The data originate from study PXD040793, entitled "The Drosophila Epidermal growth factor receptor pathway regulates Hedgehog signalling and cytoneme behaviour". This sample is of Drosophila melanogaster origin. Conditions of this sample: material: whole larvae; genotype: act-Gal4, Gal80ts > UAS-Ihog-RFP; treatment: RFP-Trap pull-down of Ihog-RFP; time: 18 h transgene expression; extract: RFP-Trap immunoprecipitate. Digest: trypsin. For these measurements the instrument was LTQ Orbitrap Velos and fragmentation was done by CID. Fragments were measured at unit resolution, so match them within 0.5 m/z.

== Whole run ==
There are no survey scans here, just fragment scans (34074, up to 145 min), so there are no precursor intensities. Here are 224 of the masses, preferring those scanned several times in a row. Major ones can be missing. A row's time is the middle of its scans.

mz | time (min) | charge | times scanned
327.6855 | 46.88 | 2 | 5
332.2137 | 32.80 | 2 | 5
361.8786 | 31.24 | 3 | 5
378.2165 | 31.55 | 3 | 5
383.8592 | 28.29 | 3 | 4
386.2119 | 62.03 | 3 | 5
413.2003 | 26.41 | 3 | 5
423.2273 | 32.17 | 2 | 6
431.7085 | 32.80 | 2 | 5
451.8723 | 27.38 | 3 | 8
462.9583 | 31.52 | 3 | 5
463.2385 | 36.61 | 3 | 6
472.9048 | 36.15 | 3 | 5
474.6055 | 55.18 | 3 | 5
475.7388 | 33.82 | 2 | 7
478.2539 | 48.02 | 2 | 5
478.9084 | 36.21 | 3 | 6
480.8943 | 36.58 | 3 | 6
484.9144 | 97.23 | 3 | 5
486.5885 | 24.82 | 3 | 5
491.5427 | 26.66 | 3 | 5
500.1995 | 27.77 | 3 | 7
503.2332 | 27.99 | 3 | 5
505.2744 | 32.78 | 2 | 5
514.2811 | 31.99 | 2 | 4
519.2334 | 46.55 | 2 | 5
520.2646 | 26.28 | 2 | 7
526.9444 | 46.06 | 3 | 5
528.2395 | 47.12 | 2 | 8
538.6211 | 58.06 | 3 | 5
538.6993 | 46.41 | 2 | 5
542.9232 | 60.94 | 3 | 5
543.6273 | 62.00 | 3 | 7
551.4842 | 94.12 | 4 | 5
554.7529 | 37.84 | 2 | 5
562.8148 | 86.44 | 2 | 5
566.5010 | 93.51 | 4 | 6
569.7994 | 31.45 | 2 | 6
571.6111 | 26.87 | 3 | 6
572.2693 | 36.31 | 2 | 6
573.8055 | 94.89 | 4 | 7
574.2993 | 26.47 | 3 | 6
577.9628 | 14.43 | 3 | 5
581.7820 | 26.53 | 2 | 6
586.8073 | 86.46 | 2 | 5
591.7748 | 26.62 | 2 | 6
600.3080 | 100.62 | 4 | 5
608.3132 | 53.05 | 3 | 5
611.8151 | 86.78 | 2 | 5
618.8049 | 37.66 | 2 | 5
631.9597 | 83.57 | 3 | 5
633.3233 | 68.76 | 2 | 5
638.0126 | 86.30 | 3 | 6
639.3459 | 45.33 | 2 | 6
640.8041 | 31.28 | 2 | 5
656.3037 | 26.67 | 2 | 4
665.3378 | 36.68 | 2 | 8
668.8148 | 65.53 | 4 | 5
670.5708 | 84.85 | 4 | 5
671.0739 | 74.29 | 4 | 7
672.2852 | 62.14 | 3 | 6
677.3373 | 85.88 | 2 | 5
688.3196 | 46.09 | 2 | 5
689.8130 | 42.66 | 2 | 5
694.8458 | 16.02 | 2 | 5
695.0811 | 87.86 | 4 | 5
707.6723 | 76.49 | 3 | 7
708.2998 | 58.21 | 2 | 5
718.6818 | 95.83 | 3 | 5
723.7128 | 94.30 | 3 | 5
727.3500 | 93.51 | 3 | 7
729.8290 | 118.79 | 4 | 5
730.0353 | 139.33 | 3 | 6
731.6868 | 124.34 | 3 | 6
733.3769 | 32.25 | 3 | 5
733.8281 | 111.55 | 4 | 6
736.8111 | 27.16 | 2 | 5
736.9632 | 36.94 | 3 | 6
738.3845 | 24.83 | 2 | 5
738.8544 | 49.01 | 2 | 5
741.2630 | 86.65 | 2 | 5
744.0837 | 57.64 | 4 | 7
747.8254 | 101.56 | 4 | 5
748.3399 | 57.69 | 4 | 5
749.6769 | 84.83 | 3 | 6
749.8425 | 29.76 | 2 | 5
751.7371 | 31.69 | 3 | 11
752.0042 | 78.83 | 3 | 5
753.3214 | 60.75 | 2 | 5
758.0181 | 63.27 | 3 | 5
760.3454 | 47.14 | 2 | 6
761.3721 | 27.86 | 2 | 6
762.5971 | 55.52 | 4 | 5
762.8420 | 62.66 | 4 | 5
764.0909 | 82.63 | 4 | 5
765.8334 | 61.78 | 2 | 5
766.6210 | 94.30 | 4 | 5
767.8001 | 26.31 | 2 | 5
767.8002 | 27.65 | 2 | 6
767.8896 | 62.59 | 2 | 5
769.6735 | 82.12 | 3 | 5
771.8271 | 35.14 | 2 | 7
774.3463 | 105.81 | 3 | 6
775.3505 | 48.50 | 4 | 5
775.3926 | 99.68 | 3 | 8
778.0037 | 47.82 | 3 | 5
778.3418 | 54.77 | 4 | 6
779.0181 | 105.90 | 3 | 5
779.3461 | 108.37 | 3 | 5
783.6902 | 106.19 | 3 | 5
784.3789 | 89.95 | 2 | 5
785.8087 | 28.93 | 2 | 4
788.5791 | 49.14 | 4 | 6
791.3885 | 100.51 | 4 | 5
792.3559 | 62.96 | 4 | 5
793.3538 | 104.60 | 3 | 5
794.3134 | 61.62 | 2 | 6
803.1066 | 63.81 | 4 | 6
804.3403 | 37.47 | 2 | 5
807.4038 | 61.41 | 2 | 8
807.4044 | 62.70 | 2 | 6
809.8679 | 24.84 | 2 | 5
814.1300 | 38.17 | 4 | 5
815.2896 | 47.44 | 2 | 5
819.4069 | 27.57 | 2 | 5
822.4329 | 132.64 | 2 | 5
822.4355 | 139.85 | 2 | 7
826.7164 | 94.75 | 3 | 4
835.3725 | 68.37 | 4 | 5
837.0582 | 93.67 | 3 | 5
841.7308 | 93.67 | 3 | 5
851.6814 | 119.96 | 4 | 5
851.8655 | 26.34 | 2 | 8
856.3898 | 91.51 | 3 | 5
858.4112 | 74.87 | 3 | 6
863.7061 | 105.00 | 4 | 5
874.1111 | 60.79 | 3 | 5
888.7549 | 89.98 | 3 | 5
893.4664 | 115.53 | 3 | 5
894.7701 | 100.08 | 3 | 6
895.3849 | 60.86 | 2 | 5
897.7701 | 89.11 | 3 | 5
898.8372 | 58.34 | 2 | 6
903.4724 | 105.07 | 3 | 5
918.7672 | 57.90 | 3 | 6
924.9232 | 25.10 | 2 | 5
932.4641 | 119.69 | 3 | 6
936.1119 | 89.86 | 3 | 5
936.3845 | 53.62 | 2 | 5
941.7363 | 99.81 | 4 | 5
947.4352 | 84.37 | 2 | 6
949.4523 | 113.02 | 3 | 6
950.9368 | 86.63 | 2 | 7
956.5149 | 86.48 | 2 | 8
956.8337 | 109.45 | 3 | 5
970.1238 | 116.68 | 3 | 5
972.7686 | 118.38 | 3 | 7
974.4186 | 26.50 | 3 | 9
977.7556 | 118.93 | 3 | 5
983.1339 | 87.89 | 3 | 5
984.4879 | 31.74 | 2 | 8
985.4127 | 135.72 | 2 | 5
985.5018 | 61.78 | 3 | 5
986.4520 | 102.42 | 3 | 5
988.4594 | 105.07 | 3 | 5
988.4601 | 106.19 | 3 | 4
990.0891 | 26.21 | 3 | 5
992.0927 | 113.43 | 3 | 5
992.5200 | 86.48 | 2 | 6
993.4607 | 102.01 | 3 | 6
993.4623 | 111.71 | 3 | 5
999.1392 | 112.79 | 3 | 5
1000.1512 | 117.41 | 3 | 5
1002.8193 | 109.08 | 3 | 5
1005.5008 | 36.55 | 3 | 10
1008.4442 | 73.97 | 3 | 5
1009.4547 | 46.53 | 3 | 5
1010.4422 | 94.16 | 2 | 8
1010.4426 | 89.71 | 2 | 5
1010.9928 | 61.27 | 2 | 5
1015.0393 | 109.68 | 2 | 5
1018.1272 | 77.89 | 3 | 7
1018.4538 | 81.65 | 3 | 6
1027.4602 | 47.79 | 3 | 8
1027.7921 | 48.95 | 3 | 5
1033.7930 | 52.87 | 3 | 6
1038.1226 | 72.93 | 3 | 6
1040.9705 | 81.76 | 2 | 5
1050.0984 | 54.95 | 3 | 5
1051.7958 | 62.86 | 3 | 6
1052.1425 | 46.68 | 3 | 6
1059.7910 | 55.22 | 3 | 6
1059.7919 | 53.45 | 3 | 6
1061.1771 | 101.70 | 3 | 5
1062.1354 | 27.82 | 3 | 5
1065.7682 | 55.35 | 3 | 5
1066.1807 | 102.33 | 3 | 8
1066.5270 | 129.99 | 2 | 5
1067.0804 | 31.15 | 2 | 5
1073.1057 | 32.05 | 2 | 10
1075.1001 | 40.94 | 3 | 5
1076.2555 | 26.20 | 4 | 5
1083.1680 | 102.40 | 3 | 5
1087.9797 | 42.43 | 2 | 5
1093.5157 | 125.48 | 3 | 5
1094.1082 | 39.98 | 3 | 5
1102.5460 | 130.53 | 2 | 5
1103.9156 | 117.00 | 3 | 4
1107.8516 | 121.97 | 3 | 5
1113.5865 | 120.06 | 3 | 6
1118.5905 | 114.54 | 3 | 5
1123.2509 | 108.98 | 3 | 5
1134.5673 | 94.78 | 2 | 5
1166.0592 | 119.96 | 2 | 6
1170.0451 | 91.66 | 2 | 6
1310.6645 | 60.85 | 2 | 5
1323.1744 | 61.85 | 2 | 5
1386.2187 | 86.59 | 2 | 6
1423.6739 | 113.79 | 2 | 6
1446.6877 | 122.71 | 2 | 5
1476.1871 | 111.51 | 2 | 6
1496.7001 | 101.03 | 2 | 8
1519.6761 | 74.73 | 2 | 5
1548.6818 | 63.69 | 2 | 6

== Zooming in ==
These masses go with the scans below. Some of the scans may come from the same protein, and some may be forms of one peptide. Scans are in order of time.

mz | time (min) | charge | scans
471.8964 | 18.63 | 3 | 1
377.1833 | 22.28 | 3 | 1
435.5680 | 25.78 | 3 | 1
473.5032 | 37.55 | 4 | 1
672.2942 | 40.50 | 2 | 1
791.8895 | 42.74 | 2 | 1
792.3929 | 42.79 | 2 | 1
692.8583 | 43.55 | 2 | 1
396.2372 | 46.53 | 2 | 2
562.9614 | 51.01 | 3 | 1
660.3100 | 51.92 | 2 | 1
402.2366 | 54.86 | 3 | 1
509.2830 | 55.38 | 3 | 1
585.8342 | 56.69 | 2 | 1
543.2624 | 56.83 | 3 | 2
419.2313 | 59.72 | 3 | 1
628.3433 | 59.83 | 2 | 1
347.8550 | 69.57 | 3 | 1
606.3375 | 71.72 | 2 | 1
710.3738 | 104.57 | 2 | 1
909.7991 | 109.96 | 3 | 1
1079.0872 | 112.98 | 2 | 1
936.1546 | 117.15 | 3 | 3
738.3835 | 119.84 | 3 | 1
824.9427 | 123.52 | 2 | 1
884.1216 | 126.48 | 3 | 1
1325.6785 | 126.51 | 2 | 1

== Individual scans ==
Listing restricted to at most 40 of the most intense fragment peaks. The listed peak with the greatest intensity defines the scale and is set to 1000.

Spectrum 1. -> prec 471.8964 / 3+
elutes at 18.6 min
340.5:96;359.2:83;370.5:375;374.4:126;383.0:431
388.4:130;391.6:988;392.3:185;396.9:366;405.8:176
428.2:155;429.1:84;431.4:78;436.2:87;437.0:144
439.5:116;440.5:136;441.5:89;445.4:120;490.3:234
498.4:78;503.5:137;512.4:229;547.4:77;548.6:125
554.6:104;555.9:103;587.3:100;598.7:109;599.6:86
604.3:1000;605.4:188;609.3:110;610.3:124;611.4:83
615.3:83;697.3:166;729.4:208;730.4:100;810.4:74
Matched peaks:
604.3 y5
396.9 b7-H2O++
490.3 y4
512.4 b9++
605.4 y5 isotope
405.8 b7++
697.3 b6
503.5 b9-H2O++
610.3 b5
587.3 y5-NH3
359.2 y6++
810.4 b7
Best candidate: SQHEQSINVTDR
Est. probability: 99%
From: GH06117p (pst, Q8IQ80)

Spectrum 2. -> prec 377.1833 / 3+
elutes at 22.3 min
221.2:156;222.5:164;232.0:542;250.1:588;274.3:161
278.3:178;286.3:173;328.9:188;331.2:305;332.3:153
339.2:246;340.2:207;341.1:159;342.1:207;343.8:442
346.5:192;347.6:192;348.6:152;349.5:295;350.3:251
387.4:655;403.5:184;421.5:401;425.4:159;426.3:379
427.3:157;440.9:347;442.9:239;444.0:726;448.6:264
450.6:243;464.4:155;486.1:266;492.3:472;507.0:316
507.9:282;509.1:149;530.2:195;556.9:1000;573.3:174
Matched peaks:
444.0 y3 or b4
387.4 y6++
492.3 b8++
343.8 y5++ or b6++
222.5 b4++ or y3++
Best candidate: QDLSLEHC[Carbamidomethyl]K
Est. probability: 98%
From: Limpet, isoform P (Lmpt, M9PFX9)

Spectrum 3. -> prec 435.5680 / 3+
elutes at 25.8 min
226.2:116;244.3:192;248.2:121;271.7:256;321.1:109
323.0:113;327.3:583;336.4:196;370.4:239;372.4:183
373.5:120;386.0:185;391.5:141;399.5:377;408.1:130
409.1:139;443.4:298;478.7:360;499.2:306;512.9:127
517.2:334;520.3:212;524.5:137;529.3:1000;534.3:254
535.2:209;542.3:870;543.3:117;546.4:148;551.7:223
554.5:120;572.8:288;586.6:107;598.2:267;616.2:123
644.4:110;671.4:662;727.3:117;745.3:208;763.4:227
Matched peaks:
529.3 y10++
542.3 y5
671.4 y6
478.7 y9++
443.4 y4
572.8 y11++
763.4 b7
336.4 y6++
244.3 y2
386.0 y7++
372.4 y3
524.5 y5-H2O
248.2 b2
543.3 y5 isotope
226.2 y2-H2O
321.1 a3
Best candidate: C[Carbamidomethyl]STVSVEVAKPK
Est. probability: 99%
From: Dodeca-satellite-binding protein 1, isoform A (Dp1, Q7KN75)

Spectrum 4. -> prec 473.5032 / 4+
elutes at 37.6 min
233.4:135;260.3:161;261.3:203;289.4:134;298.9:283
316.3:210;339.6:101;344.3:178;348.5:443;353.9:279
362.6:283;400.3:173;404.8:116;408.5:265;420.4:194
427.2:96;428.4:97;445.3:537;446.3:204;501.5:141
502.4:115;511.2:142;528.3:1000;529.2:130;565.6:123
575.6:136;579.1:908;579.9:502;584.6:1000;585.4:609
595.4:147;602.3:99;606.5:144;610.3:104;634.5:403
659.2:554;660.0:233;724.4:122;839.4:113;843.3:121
Matched peaks:
584.6 b10++ or y9++
528.3 y8++
579.1 y14+++
634.5 y10++
362.6 b6++ or y5++
420.4 y6++
595.4 y4
606.5 b5-H2O
511.2 b4
724.4 y5
839.4 y6
Best candidate: RKPEIVISEDEEYKR
Est. probability: 99%
From: Acetyl-CoA acetyltransferase 1, isoform A (Acat1, Q9W3N9)

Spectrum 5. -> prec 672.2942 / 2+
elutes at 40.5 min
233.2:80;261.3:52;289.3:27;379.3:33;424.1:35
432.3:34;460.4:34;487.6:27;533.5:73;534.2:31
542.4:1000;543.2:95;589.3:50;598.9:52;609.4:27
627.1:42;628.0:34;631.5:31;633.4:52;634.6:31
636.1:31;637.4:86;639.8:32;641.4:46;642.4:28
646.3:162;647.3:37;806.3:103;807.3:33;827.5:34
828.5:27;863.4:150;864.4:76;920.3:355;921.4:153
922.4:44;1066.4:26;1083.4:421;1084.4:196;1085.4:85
Matched peaks:
542.4 y10++
1083.4 y10
920.3 y9
1084.4 y10 isotope
646.3 y6
921.4 y9 isotope
863.4 y8
806.3 y7
233.2 a2
864.4 y8 isotope
261.3 b2
598.9 y11++
589.3 y5
647.3 y6 isotope
432.3 y8++
807.3 y7 isotope
289.3 y2
1066.4 y10-NH3
Best candidate: FIYGGC[Carbamidomethyl]GGNENR
Est. probability: 99%
From: Immune induced molecule 33, isoform A (IM33, Q9VQT8)

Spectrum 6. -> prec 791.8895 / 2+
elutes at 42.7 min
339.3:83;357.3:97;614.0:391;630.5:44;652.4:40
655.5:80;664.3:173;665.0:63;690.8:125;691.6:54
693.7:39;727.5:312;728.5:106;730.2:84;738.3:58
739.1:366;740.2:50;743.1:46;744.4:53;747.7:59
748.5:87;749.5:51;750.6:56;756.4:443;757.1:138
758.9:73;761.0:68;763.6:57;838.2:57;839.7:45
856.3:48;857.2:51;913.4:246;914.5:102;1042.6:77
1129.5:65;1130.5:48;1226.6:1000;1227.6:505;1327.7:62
Matched peaks:
1226.6 y12
1227.6 y12 isotope
614.0 y12++
727.5 y7
913.4 y9
664.3 y13++
690.8 y14-H2O++
728.5 y7 isotope
914.5 y9 isotope
357.3 b4
748.5 y15++
339.3 b4-H2O
655.5 y13-H2O++
1042.6 y10
1129.5 y11
1327.7 y13
838.2 b9-H2O
856.3 b9
1130.5 y11 isotope
630.5 y6
652.4 b7-H2O
Best candidate: SPATPSEEGPPTVSAR
Est. probability: 99%
From: RING-type E3 ubiquitin transferase (Dmel\CG2681, Q9W4W4)

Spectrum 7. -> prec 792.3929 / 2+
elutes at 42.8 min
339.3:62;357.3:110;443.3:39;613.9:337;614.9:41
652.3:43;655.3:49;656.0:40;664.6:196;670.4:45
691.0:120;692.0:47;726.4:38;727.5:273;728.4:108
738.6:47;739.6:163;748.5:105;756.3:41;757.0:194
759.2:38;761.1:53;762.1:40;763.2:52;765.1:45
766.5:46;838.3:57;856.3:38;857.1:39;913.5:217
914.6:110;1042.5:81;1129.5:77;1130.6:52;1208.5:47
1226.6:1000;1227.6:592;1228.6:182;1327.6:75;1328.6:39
Matched peaks:
1226.6 y12
1227.6 y12 isotope
613.9 y12++
727.5 y7
913.5 y9
664.6 y13++
739.6 y15-H2O++
691.0 y14-H2O++
914.6 y9 isotope
357.3 b4
728.4 y7 isotope
748.5 y15++
1042.5 y10
1129.5 y11
1327.6 y13
838.3 b9-H2O
1130.6 y11 isotope
655.3 y13-H2O++
1208.5 y12-H2O
766.5 y8-H2O
670.4 b7
652.3 b7-H2O
1328.6 y13 isotope
856.3 b9
Best candidate: SPATPSEEGPPTVSAR isolated at M+1
Est. probability: 90%
From: RING-type E3 ubiquitin transferase (Dmel\CG2681, Q9W4W4)

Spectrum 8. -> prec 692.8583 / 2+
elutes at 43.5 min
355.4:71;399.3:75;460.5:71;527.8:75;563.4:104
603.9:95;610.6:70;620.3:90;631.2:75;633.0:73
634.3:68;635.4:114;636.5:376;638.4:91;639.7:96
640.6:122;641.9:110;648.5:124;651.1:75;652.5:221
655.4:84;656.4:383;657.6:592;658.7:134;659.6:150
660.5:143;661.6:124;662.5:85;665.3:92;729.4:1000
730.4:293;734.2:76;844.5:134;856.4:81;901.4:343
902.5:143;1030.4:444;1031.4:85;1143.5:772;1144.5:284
Matched peaks:
729.4 y6
1143.5 y10
1030.4 y9
656.4 b6
636.5 y11++
901.4 y8
730.4 y6 isotope
1144.5 y10 isotope
902.5 y8 isotope
844.5 y7
563.4 y10-H2O++
638.4 b6-H2O
1031.4 y9 isotope
355.4 b3
Best candidate: IKLEGDPENVDR
Est. probability: 99%
From: Dodeca-satellite-binding protein 1, isoform A (Dp1, Q7KN75)

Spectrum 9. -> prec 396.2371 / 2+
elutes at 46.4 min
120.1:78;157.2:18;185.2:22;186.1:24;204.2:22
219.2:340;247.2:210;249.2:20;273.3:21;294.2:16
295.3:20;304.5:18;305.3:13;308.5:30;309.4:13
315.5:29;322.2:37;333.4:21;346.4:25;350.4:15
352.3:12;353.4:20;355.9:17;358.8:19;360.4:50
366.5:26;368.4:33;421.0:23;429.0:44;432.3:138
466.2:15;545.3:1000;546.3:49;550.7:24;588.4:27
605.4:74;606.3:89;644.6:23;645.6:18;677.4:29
Matched peaks:
545.3 y5
219.2 a2
247.2 b2
432.3 y4
360.4 b3
546.3 y5 isotope
588.4 b5
186.1 y2-H2O
644.6 y6
204.2 y2
333.4 y3
273.3 y5++
Best candidate: FVIVEGK
Est. probability: 99%
From: Protein lethal(2)essential for life (l(2)efl, P82147)

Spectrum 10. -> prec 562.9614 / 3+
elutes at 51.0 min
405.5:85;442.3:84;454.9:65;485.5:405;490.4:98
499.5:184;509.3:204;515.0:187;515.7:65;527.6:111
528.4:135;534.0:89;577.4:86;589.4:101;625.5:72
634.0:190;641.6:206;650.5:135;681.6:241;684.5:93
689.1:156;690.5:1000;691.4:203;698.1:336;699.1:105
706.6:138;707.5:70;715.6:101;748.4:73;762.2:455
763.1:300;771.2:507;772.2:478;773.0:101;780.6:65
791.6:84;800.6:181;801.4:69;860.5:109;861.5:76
Matched peaks:
690.5 y6 or y11++
771.2 b13++
762.2 b13-H2O++
698.1 b12-H2O++
641.6 b11-H2O++
634.0 y10++
499.5 b8++
800.6 y13++
650.5 b11++
860.5 b7
589.4 y5
490.4 b8-H2O++
577.4 b5
861.5 b7 isotope
Best candidate: SGYLRPWHTNSLQK
Est. probability: 99%
From: Protein lethal(2)essential for life (l(2)efl, P82147)

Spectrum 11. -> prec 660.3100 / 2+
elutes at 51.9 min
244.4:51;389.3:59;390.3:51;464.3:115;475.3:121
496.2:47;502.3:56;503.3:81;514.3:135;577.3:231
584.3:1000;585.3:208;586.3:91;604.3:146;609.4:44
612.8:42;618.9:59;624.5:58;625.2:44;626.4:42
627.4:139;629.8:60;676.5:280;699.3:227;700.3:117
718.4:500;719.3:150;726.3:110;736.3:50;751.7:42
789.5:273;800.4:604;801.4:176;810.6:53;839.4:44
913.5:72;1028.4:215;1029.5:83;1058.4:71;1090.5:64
Matched peaks:
584.3 y5
800.4 y7
718.4 b6-H2O
699.3 y6
1028.4 y9
585.3 y5 isotope
801.4 y7 isotope
604.3 b5-NH3
700.3 y6 isotope
1029.5 y9 isotope
503.3 b4-NH3
913.5 y8
1058.4 b9-H2O
502.3 b4-H2O
244.4 y2
736.3 b6
Best candidate: QYDITDPENPK
Est. probability: 99%
From: LP16180p (Q5U137)

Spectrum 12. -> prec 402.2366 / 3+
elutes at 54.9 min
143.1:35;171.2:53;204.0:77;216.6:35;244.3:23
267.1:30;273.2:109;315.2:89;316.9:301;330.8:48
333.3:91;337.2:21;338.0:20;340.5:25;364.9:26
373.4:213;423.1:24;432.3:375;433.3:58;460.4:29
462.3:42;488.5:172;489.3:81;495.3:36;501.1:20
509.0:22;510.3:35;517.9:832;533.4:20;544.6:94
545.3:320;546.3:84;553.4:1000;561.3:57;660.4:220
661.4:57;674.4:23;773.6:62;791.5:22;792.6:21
Compared with scan 9, the neutral mass is about 413.23 Da heavier. Recurring here: that scan's y2, y3, y4, y5 and y5++. Shifted by that mass: scan 9's b2 to 660.4 (b6 here), b3 to 773.6 (b7 here).
Matched peaks:
553.4 y10++
517.9 y9++
432.3 y4
545.3 y5
660.4 b6
273.2 y5++
333.3 y3
315.2 y3-H2O
546.3 y5 isotope
204.0 y2
773.6 b7
433.3 y4 isotope
661.4 b6 isotope
561.3 b5
171.2 b2
330.8 b6++
143.1 a2
216.6 y4++
460.4 y8++
791.5 y7
Best candidate: VADKFVIVEGK
Est. probability: 99%
From: Protein lethal(2)essential for life (l(2)efl, P82147)

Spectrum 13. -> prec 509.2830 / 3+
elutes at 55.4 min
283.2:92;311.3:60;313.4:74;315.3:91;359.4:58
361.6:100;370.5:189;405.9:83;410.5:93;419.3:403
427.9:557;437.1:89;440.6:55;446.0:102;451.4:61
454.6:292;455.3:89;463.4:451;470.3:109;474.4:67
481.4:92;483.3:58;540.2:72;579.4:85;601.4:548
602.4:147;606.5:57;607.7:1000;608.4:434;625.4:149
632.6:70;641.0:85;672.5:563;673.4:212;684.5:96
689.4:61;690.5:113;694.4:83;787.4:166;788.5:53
Matched peaks:
672.5 y6
427.9 b8++
601.4 y5
463.4 b9++
673.4 y6 isotope
370.5 b7++
787.4 y7
625.4 b6
602.4 y5 isotope
690.5 b13++
470.3 y4-H2O
684.5 y12++
315.3 b3
641.0 b12++
313.4 b6++
451.4 y8++
483.3 a5
606.5 y11++
788.5 y7 isotope
Best candidate: GTRPVNNDALEIVK
Est. probability: 99%
From: Trifunctional enzyme subunit alpha, mitochondrial (Mtpalpha, Q9V397)

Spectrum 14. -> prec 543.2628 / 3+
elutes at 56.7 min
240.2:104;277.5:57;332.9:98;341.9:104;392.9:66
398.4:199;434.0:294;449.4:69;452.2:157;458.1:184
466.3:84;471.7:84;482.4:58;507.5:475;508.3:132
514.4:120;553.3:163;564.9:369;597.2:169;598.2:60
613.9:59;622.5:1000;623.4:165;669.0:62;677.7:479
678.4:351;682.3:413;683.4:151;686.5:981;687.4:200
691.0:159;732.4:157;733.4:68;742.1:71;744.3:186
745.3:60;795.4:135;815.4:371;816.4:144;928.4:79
Matched peaks:
622.5 y10++
686.5 y11++
507.5 y8++
682.3 y5
815.4 b7-H2O
564.9 y9++
434.0 y7++
398.4 y6++
744.3 b6-H2O
458.1 y11+++
597.2 b5-H2O
553.3 y4
683.4 y5 isotope
816.4 b7-H2O isotope
795.4 y6
240.2 b2-NH3
341.9 y5++
466.3 y3
928.4 b8-H2O
277.5 y4++
Best candidate: QQQDDFAIESYKR
Est. probability: 99%
From: Acetyl-CoA acetyltransferase 1, isoform A (Acat1, Q9W3N9)

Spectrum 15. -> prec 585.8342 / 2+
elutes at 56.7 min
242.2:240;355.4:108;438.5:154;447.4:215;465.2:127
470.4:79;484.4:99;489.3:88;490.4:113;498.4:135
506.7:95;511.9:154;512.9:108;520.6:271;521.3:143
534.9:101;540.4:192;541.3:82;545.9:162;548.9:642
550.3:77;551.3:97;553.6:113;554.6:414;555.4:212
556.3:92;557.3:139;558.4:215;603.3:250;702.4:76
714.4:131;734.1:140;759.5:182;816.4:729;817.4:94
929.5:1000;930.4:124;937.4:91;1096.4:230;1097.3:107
Matched peaks:
929.5 y9
816.4 y8
603.3 y5
242.2 b2
540.4 a6
759.5 y7
465.2 y9++
930.4 y9 isotope
355.4 b3
551.3 b6-NH3
817.4 y8 isotope
489.3 y4
550.3 b6-H2O
702.4 y6
Best candidate: LQLGGVNQVSR
Est. probability: 99%
From: GH06117p (pst, Q8IQ80)

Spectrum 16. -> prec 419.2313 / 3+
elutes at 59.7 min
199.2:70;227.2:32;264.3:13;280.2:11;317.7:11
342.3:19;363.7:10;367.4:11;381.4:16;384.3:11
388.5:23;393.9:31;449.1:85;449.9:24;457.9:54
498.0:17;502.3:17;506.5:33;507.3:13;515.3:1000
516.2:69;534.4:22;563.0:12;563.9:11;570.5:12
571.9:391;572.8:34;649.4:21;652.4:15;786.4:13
Matched peaks:
515.3 y9++
571.9 y10++
449.1 y8-NH3++ or y8-H2O++
199.2 a2
457.9 y8++
227.2 b2
393.9 y7++
649.4 y6
502.3 y5
786.4 y7
Best candidate: LLDQHFGQGLK
Est. probability: 99%
From: Protein lethal(2)essential for life (l(2)efl, P82147)

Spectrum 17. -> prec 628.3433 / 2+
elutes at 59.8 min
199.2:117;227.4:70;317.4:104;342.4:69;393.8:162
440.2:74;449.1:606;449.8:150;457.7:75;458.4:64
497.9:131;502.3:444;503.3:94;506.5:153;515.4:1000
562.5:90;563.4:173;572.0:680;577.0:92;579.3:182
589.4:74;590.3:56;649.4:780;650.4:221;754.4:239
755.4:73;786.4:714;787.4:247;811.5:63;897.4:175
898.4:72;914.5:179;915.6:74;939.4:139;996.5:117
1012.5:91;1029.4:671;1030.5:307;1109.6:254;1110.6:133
The same neutral mass as scan 16, in a different charge state and at about the same time. Shared peaks include that scan's b2, y5, y6, y7, y7++, y8++, y9++ and y10++.
Matched peaks:
515.4 y9++
649.4 y6
786.4 y7
572.0 y10++
1029.4 y9
502.3 y5
1030.5 y9 isotope
1109.6 b10
787.4 y7 isotope
754.4 b6
650.4 y6 isotope
579.3 a5
914.5 y8
897.4 y8-NH3
393.8 y7++
939.4 b8
1110.6 b10 isotope
199.2 a2
996.5 b9
503.3 y5 isotope
1012.5 y9-NH3
457.7 y8++
915.6 y8 isotope
589.4 b5-H2O
755.4 b6 isotope
898.4 y8-NH3 isotope
227.4 b2
342.4 b3
811.5 b7
Best candidate: LLDQHFGQGLK
Est. probability: 99%
From: Protein lethal(2)essential for life (l(2)efl, P82147)

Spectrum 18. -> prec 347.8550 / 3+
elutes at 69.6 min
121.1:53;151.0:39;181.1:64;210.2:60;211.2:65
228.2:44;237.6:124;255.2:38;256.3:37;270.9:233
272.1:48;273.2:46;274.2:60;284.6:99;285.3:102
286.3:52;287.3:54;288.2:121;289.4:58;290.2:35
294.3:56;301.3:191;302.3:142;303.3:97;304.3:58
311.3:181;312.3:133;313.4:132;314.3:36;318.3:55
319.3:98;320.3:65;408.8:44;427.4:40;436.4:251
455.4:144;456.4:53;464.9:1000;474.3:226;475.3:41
Matched peaks:
464.9 y8++
436.4 y7++
474.3 y4
455.4 b4
237.6 y4++
284.6 b5++
294.3 y5++
318.3 b3
456.4 b4 isotope
272.1 y2-H2O
475.3 y4 isotope
Best candidate: LGFHLPSDR
Est. probability: 99%
From: Nitric oxide synthase (Nos, Q27571)

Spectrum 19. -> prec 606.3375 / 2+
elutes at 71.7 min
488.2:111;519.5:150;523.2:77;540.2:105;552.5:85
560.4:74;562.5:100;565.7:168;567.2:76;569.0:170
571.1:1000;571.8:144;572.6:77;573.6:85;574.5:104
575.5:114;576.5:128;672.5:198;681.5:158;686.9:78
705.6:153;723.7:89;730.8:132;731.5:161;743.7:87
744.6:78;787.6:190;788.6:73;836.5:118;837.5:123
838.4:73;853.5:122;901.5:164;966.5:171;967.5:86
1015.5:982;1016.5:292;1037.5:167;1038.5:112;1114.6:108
Matched peaks:
1015.5 y9
1016.5 y9 isotope
672.5 y6
787.6 y7
966.5 b9
901.5 y8
853.5 b8
836.5 b8-NH3
488.2 y4
1114.6 y10
540.2 b5
967.5 b9 isotope
523.2 b5-NH3
788.6 y7 isotope
Best candidate: PVNNDALEIVK
Est. probability: 99%
From: Trifunctional enzyme subunit alpha, mitochondrial (Mtpalpha, Q9V397)

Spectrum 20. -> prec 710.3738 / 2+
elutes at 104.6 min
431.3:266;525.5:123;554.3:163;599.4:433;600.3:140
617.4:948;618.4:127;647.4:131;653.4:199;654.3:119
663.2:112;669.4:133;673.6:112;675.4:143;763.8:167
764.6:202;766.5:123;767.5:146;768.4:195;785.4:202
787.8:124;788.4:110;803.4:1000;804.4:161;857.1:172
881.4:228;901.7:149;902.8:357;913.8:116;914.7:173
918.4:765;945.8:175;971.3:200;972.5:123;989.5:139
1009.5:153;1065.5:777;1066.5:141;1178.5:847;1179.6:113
Matched peaks:
803.4 y6
617.4 y4 or b5
1178.5 y9
1065.5 y8
918.4 y7
599.4 b5-H2O or y4-H2O
431.3 y3
785.4 b7-H2O or y6-H2O
804.4 y6 isotope
1066.5 y8 isotope
989.5 b8
1179.6 y9 isotope
Best candidate: QIIFDSVWQQR
Est. probability: 99%
From: GH06117p (pst, Q8IQ80)

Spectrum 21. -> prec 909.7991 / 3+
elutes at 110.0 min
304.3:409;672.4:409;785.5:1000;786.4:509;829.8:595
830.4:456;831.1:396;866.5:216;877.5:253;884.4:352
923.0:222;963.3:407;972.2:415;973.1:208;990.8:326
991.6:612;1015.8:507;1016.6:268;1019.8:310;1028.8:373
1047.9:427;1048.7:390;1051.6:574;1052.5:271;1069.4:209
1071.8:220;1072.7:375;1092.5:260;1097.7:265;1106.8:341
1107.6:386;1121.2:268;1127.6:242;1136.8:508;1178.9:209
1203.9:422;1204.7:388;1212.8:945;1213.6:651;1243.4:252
Matched peaks:
785.5 y7
1212.8 b22++
786.4 y7 isotope
830.4 y15++
1047.9 y19++
972.2 b17++
672.4 y6
304.3 y2
1028.8 b18++
884.4 y8
1106.8 b20++
1121.2 y20++
1097.7 b20-H2O++
1092.5 y10
1243.4 y22++
866.5 y8-H2O
1069.4 b9
1178.9 y21++
Best candidate: EIEDFLNAHPQVIEAHVIGVPDER
Est. probability: 99%
From: Medium-chain acyl-CoA ligase ACSF2, mitochondrial (Acsf2, Q9VMR6)

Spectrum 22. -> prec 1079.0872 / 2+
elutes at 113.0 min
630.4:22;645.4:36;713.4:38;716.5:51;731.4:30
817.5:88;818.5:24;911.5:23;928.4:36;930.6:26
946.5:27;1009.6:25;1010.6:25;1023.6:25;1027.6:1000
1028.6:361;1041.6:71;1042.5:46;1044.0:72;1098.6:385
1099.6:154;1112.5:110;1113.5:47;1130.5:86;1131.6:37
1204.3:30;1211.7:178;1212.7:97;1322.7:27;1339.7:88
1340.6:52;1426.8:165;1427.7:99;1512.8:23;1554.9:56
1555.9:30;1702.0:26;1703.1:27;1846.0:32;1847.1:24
Matched peaks:
1027.6 y10
1098.6 y11
1028.6 y10 isotope
1211.7 y12
1426.8 y14
1099.6 y11 isotope
1112.5 b11-H2O
1427.7 y14 isotope
1212.7 y12 isotope
1339.7 y13
817.5 y8
1130.5 b11
1041.6 b10-H2O
1554.9 y15
716.5 y7
713.4 b7-H2O
1131.6 b11 isotope
645.4 y6
928.4 b9-H2O
1846.0 y18
1555.9 y15 isotope
731.4 b7
946.5 b9
1703.1 y16 isotope
1702.0 y16
930.6 y9
1010.6 y10-NH3
1009.6 y10-H2O
1847.1 y18 isotope
1512.8 b15
Best candidate: TPIGSFQSQLAPLTATQLGAR
Est. probability: 99%
From: Acetyl-CoA acetyltransferase 1, isoform A (Acat1, Q9W3N9)

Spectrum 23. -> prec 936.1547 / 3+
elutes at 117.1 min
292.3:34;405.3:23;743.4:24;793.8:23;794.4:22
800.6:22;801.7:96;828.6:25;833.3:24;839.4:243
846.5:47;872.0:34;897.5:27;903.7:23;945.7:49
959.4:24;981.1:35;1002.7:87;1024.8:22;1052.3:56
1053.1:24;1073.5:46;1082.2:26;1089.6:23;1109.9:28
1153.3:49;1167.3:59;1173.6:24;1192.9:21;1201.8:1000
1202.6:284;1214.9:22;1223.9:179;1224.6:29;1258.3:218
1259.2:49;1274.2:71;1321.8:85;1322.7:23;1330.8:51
Matched peaks: -
Best candidate: not identified

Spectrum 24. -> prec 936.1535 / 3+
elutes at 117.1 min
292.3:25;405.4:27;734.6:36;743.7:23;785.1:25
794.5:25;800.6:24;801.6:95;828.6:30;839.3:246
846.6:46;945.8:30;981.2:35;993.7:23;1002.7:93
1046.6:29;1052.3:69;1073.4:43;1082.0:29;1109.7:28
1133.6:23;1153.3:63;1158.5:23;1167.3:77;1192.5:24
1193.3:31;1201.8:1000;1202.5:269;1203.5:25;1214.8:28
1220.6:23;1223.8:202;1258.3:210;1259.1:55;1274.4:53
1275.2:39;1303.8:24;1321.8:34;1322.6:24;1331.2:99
Matched peaks: -
Best candidate: no peptide assigned

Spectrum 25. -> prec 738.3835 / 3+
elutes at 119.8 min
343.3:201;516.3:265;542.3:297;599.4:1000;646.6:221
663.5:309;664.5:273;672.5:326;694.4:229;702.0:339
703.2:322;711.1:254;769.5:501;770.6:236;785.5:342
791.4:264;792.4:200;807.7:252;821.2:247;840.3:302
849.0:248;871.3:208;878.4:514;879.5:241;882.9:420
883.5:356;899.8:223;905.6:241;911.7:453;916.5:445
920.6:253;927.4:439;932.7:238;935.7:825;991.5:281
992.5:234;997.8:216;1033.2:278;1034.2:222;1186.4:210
Matched peaks:
599.4 y6
935.7 b19++
769.5 y8
916.5 b8
927.4 y10
785.5 b7
672.5 b6
840.3 y9
542.3 y5
807.7 b16++
770.6 y8 isotope
694.4 y7-H2O
899.8 b18++
343.3 y3
Best candidate: TDVQEVIMGNVVSAGLGQAPAR isolated at M+1
Est. probability: 85%
From: Acetyl-CoA acetyltransferase 1, isoform A (Acat1, Q9W3N9)

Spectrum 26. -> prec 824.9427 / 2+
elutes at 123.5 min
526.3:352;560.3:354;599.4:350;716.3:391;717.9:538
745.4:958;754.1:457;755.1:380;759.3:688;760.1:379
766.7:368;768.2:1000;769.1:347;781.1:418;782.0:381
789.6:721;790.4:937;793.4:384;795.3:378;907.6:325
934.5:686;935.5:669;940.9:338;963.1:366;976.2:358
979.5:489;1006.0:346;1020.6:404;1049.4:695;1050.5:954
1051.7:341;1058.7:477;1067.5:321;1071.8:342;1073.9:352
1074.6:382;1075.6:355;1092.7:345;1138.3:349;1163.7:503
Matched peaks: -
Best candidate: no reliable match

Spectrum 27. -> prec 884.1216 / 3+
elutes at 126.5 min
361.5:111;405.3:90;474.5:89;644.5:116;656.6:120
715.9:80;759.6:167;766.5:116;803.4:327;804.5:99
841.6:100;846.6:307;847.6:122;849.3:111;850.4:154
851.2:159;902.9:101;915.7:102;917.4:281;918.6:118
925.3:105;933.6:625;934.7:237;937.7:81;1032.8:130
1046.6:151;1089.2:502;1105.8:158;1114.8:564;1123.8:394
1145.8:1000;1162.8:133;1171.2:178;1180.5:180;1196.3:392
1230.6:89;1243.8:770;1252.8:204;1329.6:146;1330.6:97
Matched peaks:
1145.8 b22++
1243.8 b24-H2O++ or y24++
933.6 y9
1114.8 y22-H2O++
1089.2 b21++
1123.8 y22++
1196.3 b23++
803.4 b7
846.6 y8
917.4 b8
934.7 y9 isotope
1252.8 b24++
1180.5 y23++
1171.2 y23-H2O++
759.6 b14++ or y7
850.4 b16-H2O++
1046.6 y10
1329.6 b12
1032.8 b20++
847.6 y8 isotope
656.6 b12-H2O++
918.6 b8 isotope
644.5 y6
902.9 b17++
804.5 b7 isotope
1330.6 b12 isotope
405.3 b3
1230.6 b11
474.5 y4
937.7 b18-H2O++
715.9 b13++
Best candidate: YQLPSDVNPDTVTSSLSSDGLLTIK
Est. probability: 99%
From: Protein lethal(2)essential for life (l(2)efl, P82147)

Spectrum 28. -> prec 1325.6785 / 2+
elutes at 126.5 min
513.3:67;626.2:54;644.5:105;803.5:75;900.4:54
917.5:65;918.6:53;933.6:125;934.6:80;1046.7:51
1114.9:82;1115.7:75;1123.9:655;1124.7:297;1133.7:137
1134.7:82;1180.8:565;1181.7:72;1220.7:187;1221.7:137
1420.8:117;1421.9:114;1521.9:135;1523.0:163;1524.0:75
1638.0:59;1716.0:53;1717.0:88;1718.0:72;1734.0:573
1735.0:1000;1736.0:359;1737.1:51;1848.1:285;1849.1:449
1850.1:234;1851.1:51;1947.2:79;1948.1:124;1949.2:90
Same neutral mass as scan 27, at another charge and at about the same time. Shared peaks include that scan's b7, b8, y6, y9, y10 and y22++.
Matched peaks:
1123.9 y22++
1734.0 y17
1848.1 y18
1220.7 y12
1133.7 y11
1221.7 y12 isotope
1521.9 y15
933.6 y9
1420.8 y14
1421.9 y14 isotope
644.5 y6
1717.0 y17-NH3
1114.9 y22-H2O++
1134.7 y11 isotope
934.6 y9 isotope
1947.2 y19
803.5 b7
917.5 b8
900.4 b8-NH3
1716.0 y17-H2O
1046.7 y10
Best candidate: YQLPSDVNPDTVTSSLSSDGLLTIK
Est. probability: 90%
From: Protein lethal(2)essential for life (l(2)efl, P82147)

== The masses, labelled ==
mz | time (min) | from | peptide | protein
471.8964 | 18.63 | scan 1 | SQHEQSINVTDR | pst
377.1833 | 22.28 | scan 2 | QDLSLEHC[Carbamidomethyl]K | Lmpt
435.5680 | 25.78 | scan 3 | C[Carbamidomethyl]STVSVEVAKPK | Dp1
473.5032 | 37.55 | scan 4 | RKPEIVISEDEEYKR | Acat1
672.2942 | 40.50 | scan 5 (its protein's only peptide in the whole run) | FIYGGC[Carbamidomethyl]GGNENR | IM33 (rests on one peptide)
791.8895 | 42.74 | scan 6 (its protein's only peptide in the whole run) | SPATPSEEGPPTVSAR | RING-type E3 ubiquitin transferase (Q9W4W4) (rests on one peptide)
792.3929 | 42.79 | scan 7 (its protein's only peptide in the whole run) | SPATPSEEGPPTVSAR isolated at M+1 | RING-type E3 ubiquitin transferase (Q9W4W4) (rests on one peptide)
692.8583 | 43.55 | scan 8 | IKLEGDPENVDR | Dp1
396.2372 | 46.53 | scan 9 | FVIVEGK | l(2)efl
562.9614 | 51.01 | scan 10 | SGYLRPWHTNSLQK | l(2)efl
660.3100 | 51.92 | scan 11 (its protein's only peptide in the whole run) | QYDITDPENPK | LP16180p (Q5U137) (rests on one peptide)
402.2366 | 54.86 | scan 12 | VADKFVIVEGK | l(2)efl
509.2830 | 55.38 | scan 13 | GTRPVNNDALEIVK | Mtpalpha
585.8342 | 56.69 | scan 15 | LQLGGVNQVSR | pst
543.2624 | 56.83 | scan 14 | QQQDDFAIESYKR | Acat1
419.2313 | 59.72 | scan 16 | LLDQHFGQGLK | l(2)efl
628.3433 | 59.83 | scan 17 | LLDQHFGQGLK | l(2)efl
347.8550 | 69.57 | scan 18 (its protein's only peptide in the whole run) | LGFHLPSDR | Nos (rests on one peptide)
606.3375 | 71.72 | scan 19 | PVNNDALEIVK | Mtpalpha
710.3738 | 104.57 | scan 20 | QIIFDSVWQQR | pst
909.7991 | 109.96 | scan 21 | EIEDFLNAHPQVIEAHVIGVPDER | Acsf2
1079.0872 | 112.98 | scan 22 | TPIGSFQSQLAPLTATQLGAR | Acat1
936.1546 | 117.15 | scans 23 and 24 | unknown | -
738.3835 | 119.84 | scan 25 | TDVQEVIMGNVVSAGLGQAPAR isolated at M+1 | Acat1
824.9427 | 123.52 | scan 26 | unknown | -
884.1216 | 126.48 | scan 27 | YQLPSDVNPDTVTSSLSSDGLLTIK | l(2)efl
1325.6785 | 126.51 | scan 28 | YQLPSDVNPDTVTSSLSSDGLLTIK | l(2)efl

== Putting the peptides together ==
- Scans 1, 15 and 20: 3 peptides of GH06117p (pst, Q8IQ80). These scans cover residues 83-93, 294-305 and 533-543 of its 707 residues.
- Scans 3 and 8: 2 peptides of Dodeca-satellite-binding protein 1, isoform A (Dp1, Q7KN75). These scans cover residues 313-324 and 424-435 of its 1301 residues.
- Scans 4, 14, 22 and 25: 4 peptides of Acetyl-CoA acetyltransferase 1, isoform A (Acat1, Q9W3N9). These scans cover residues 33-53, 67-88, 192-204 and 227-241 of its 410 residues.
- Scans 9, 10, 12, 16, 17, 27 and 28: 5 peptides of Protein lethal(2)essential for life (l(2)efl, P82147). These scans cover residues 24-34, 52-65, 97-107 and 126-150 of its 187 residues.
- Scans 13 and 19: 2 peptides of Trifunctional enzyme subunit alpha, mitochondrial (Mtpalpha, Q9V397). These scans cover residues 657-670 of its 783 residues.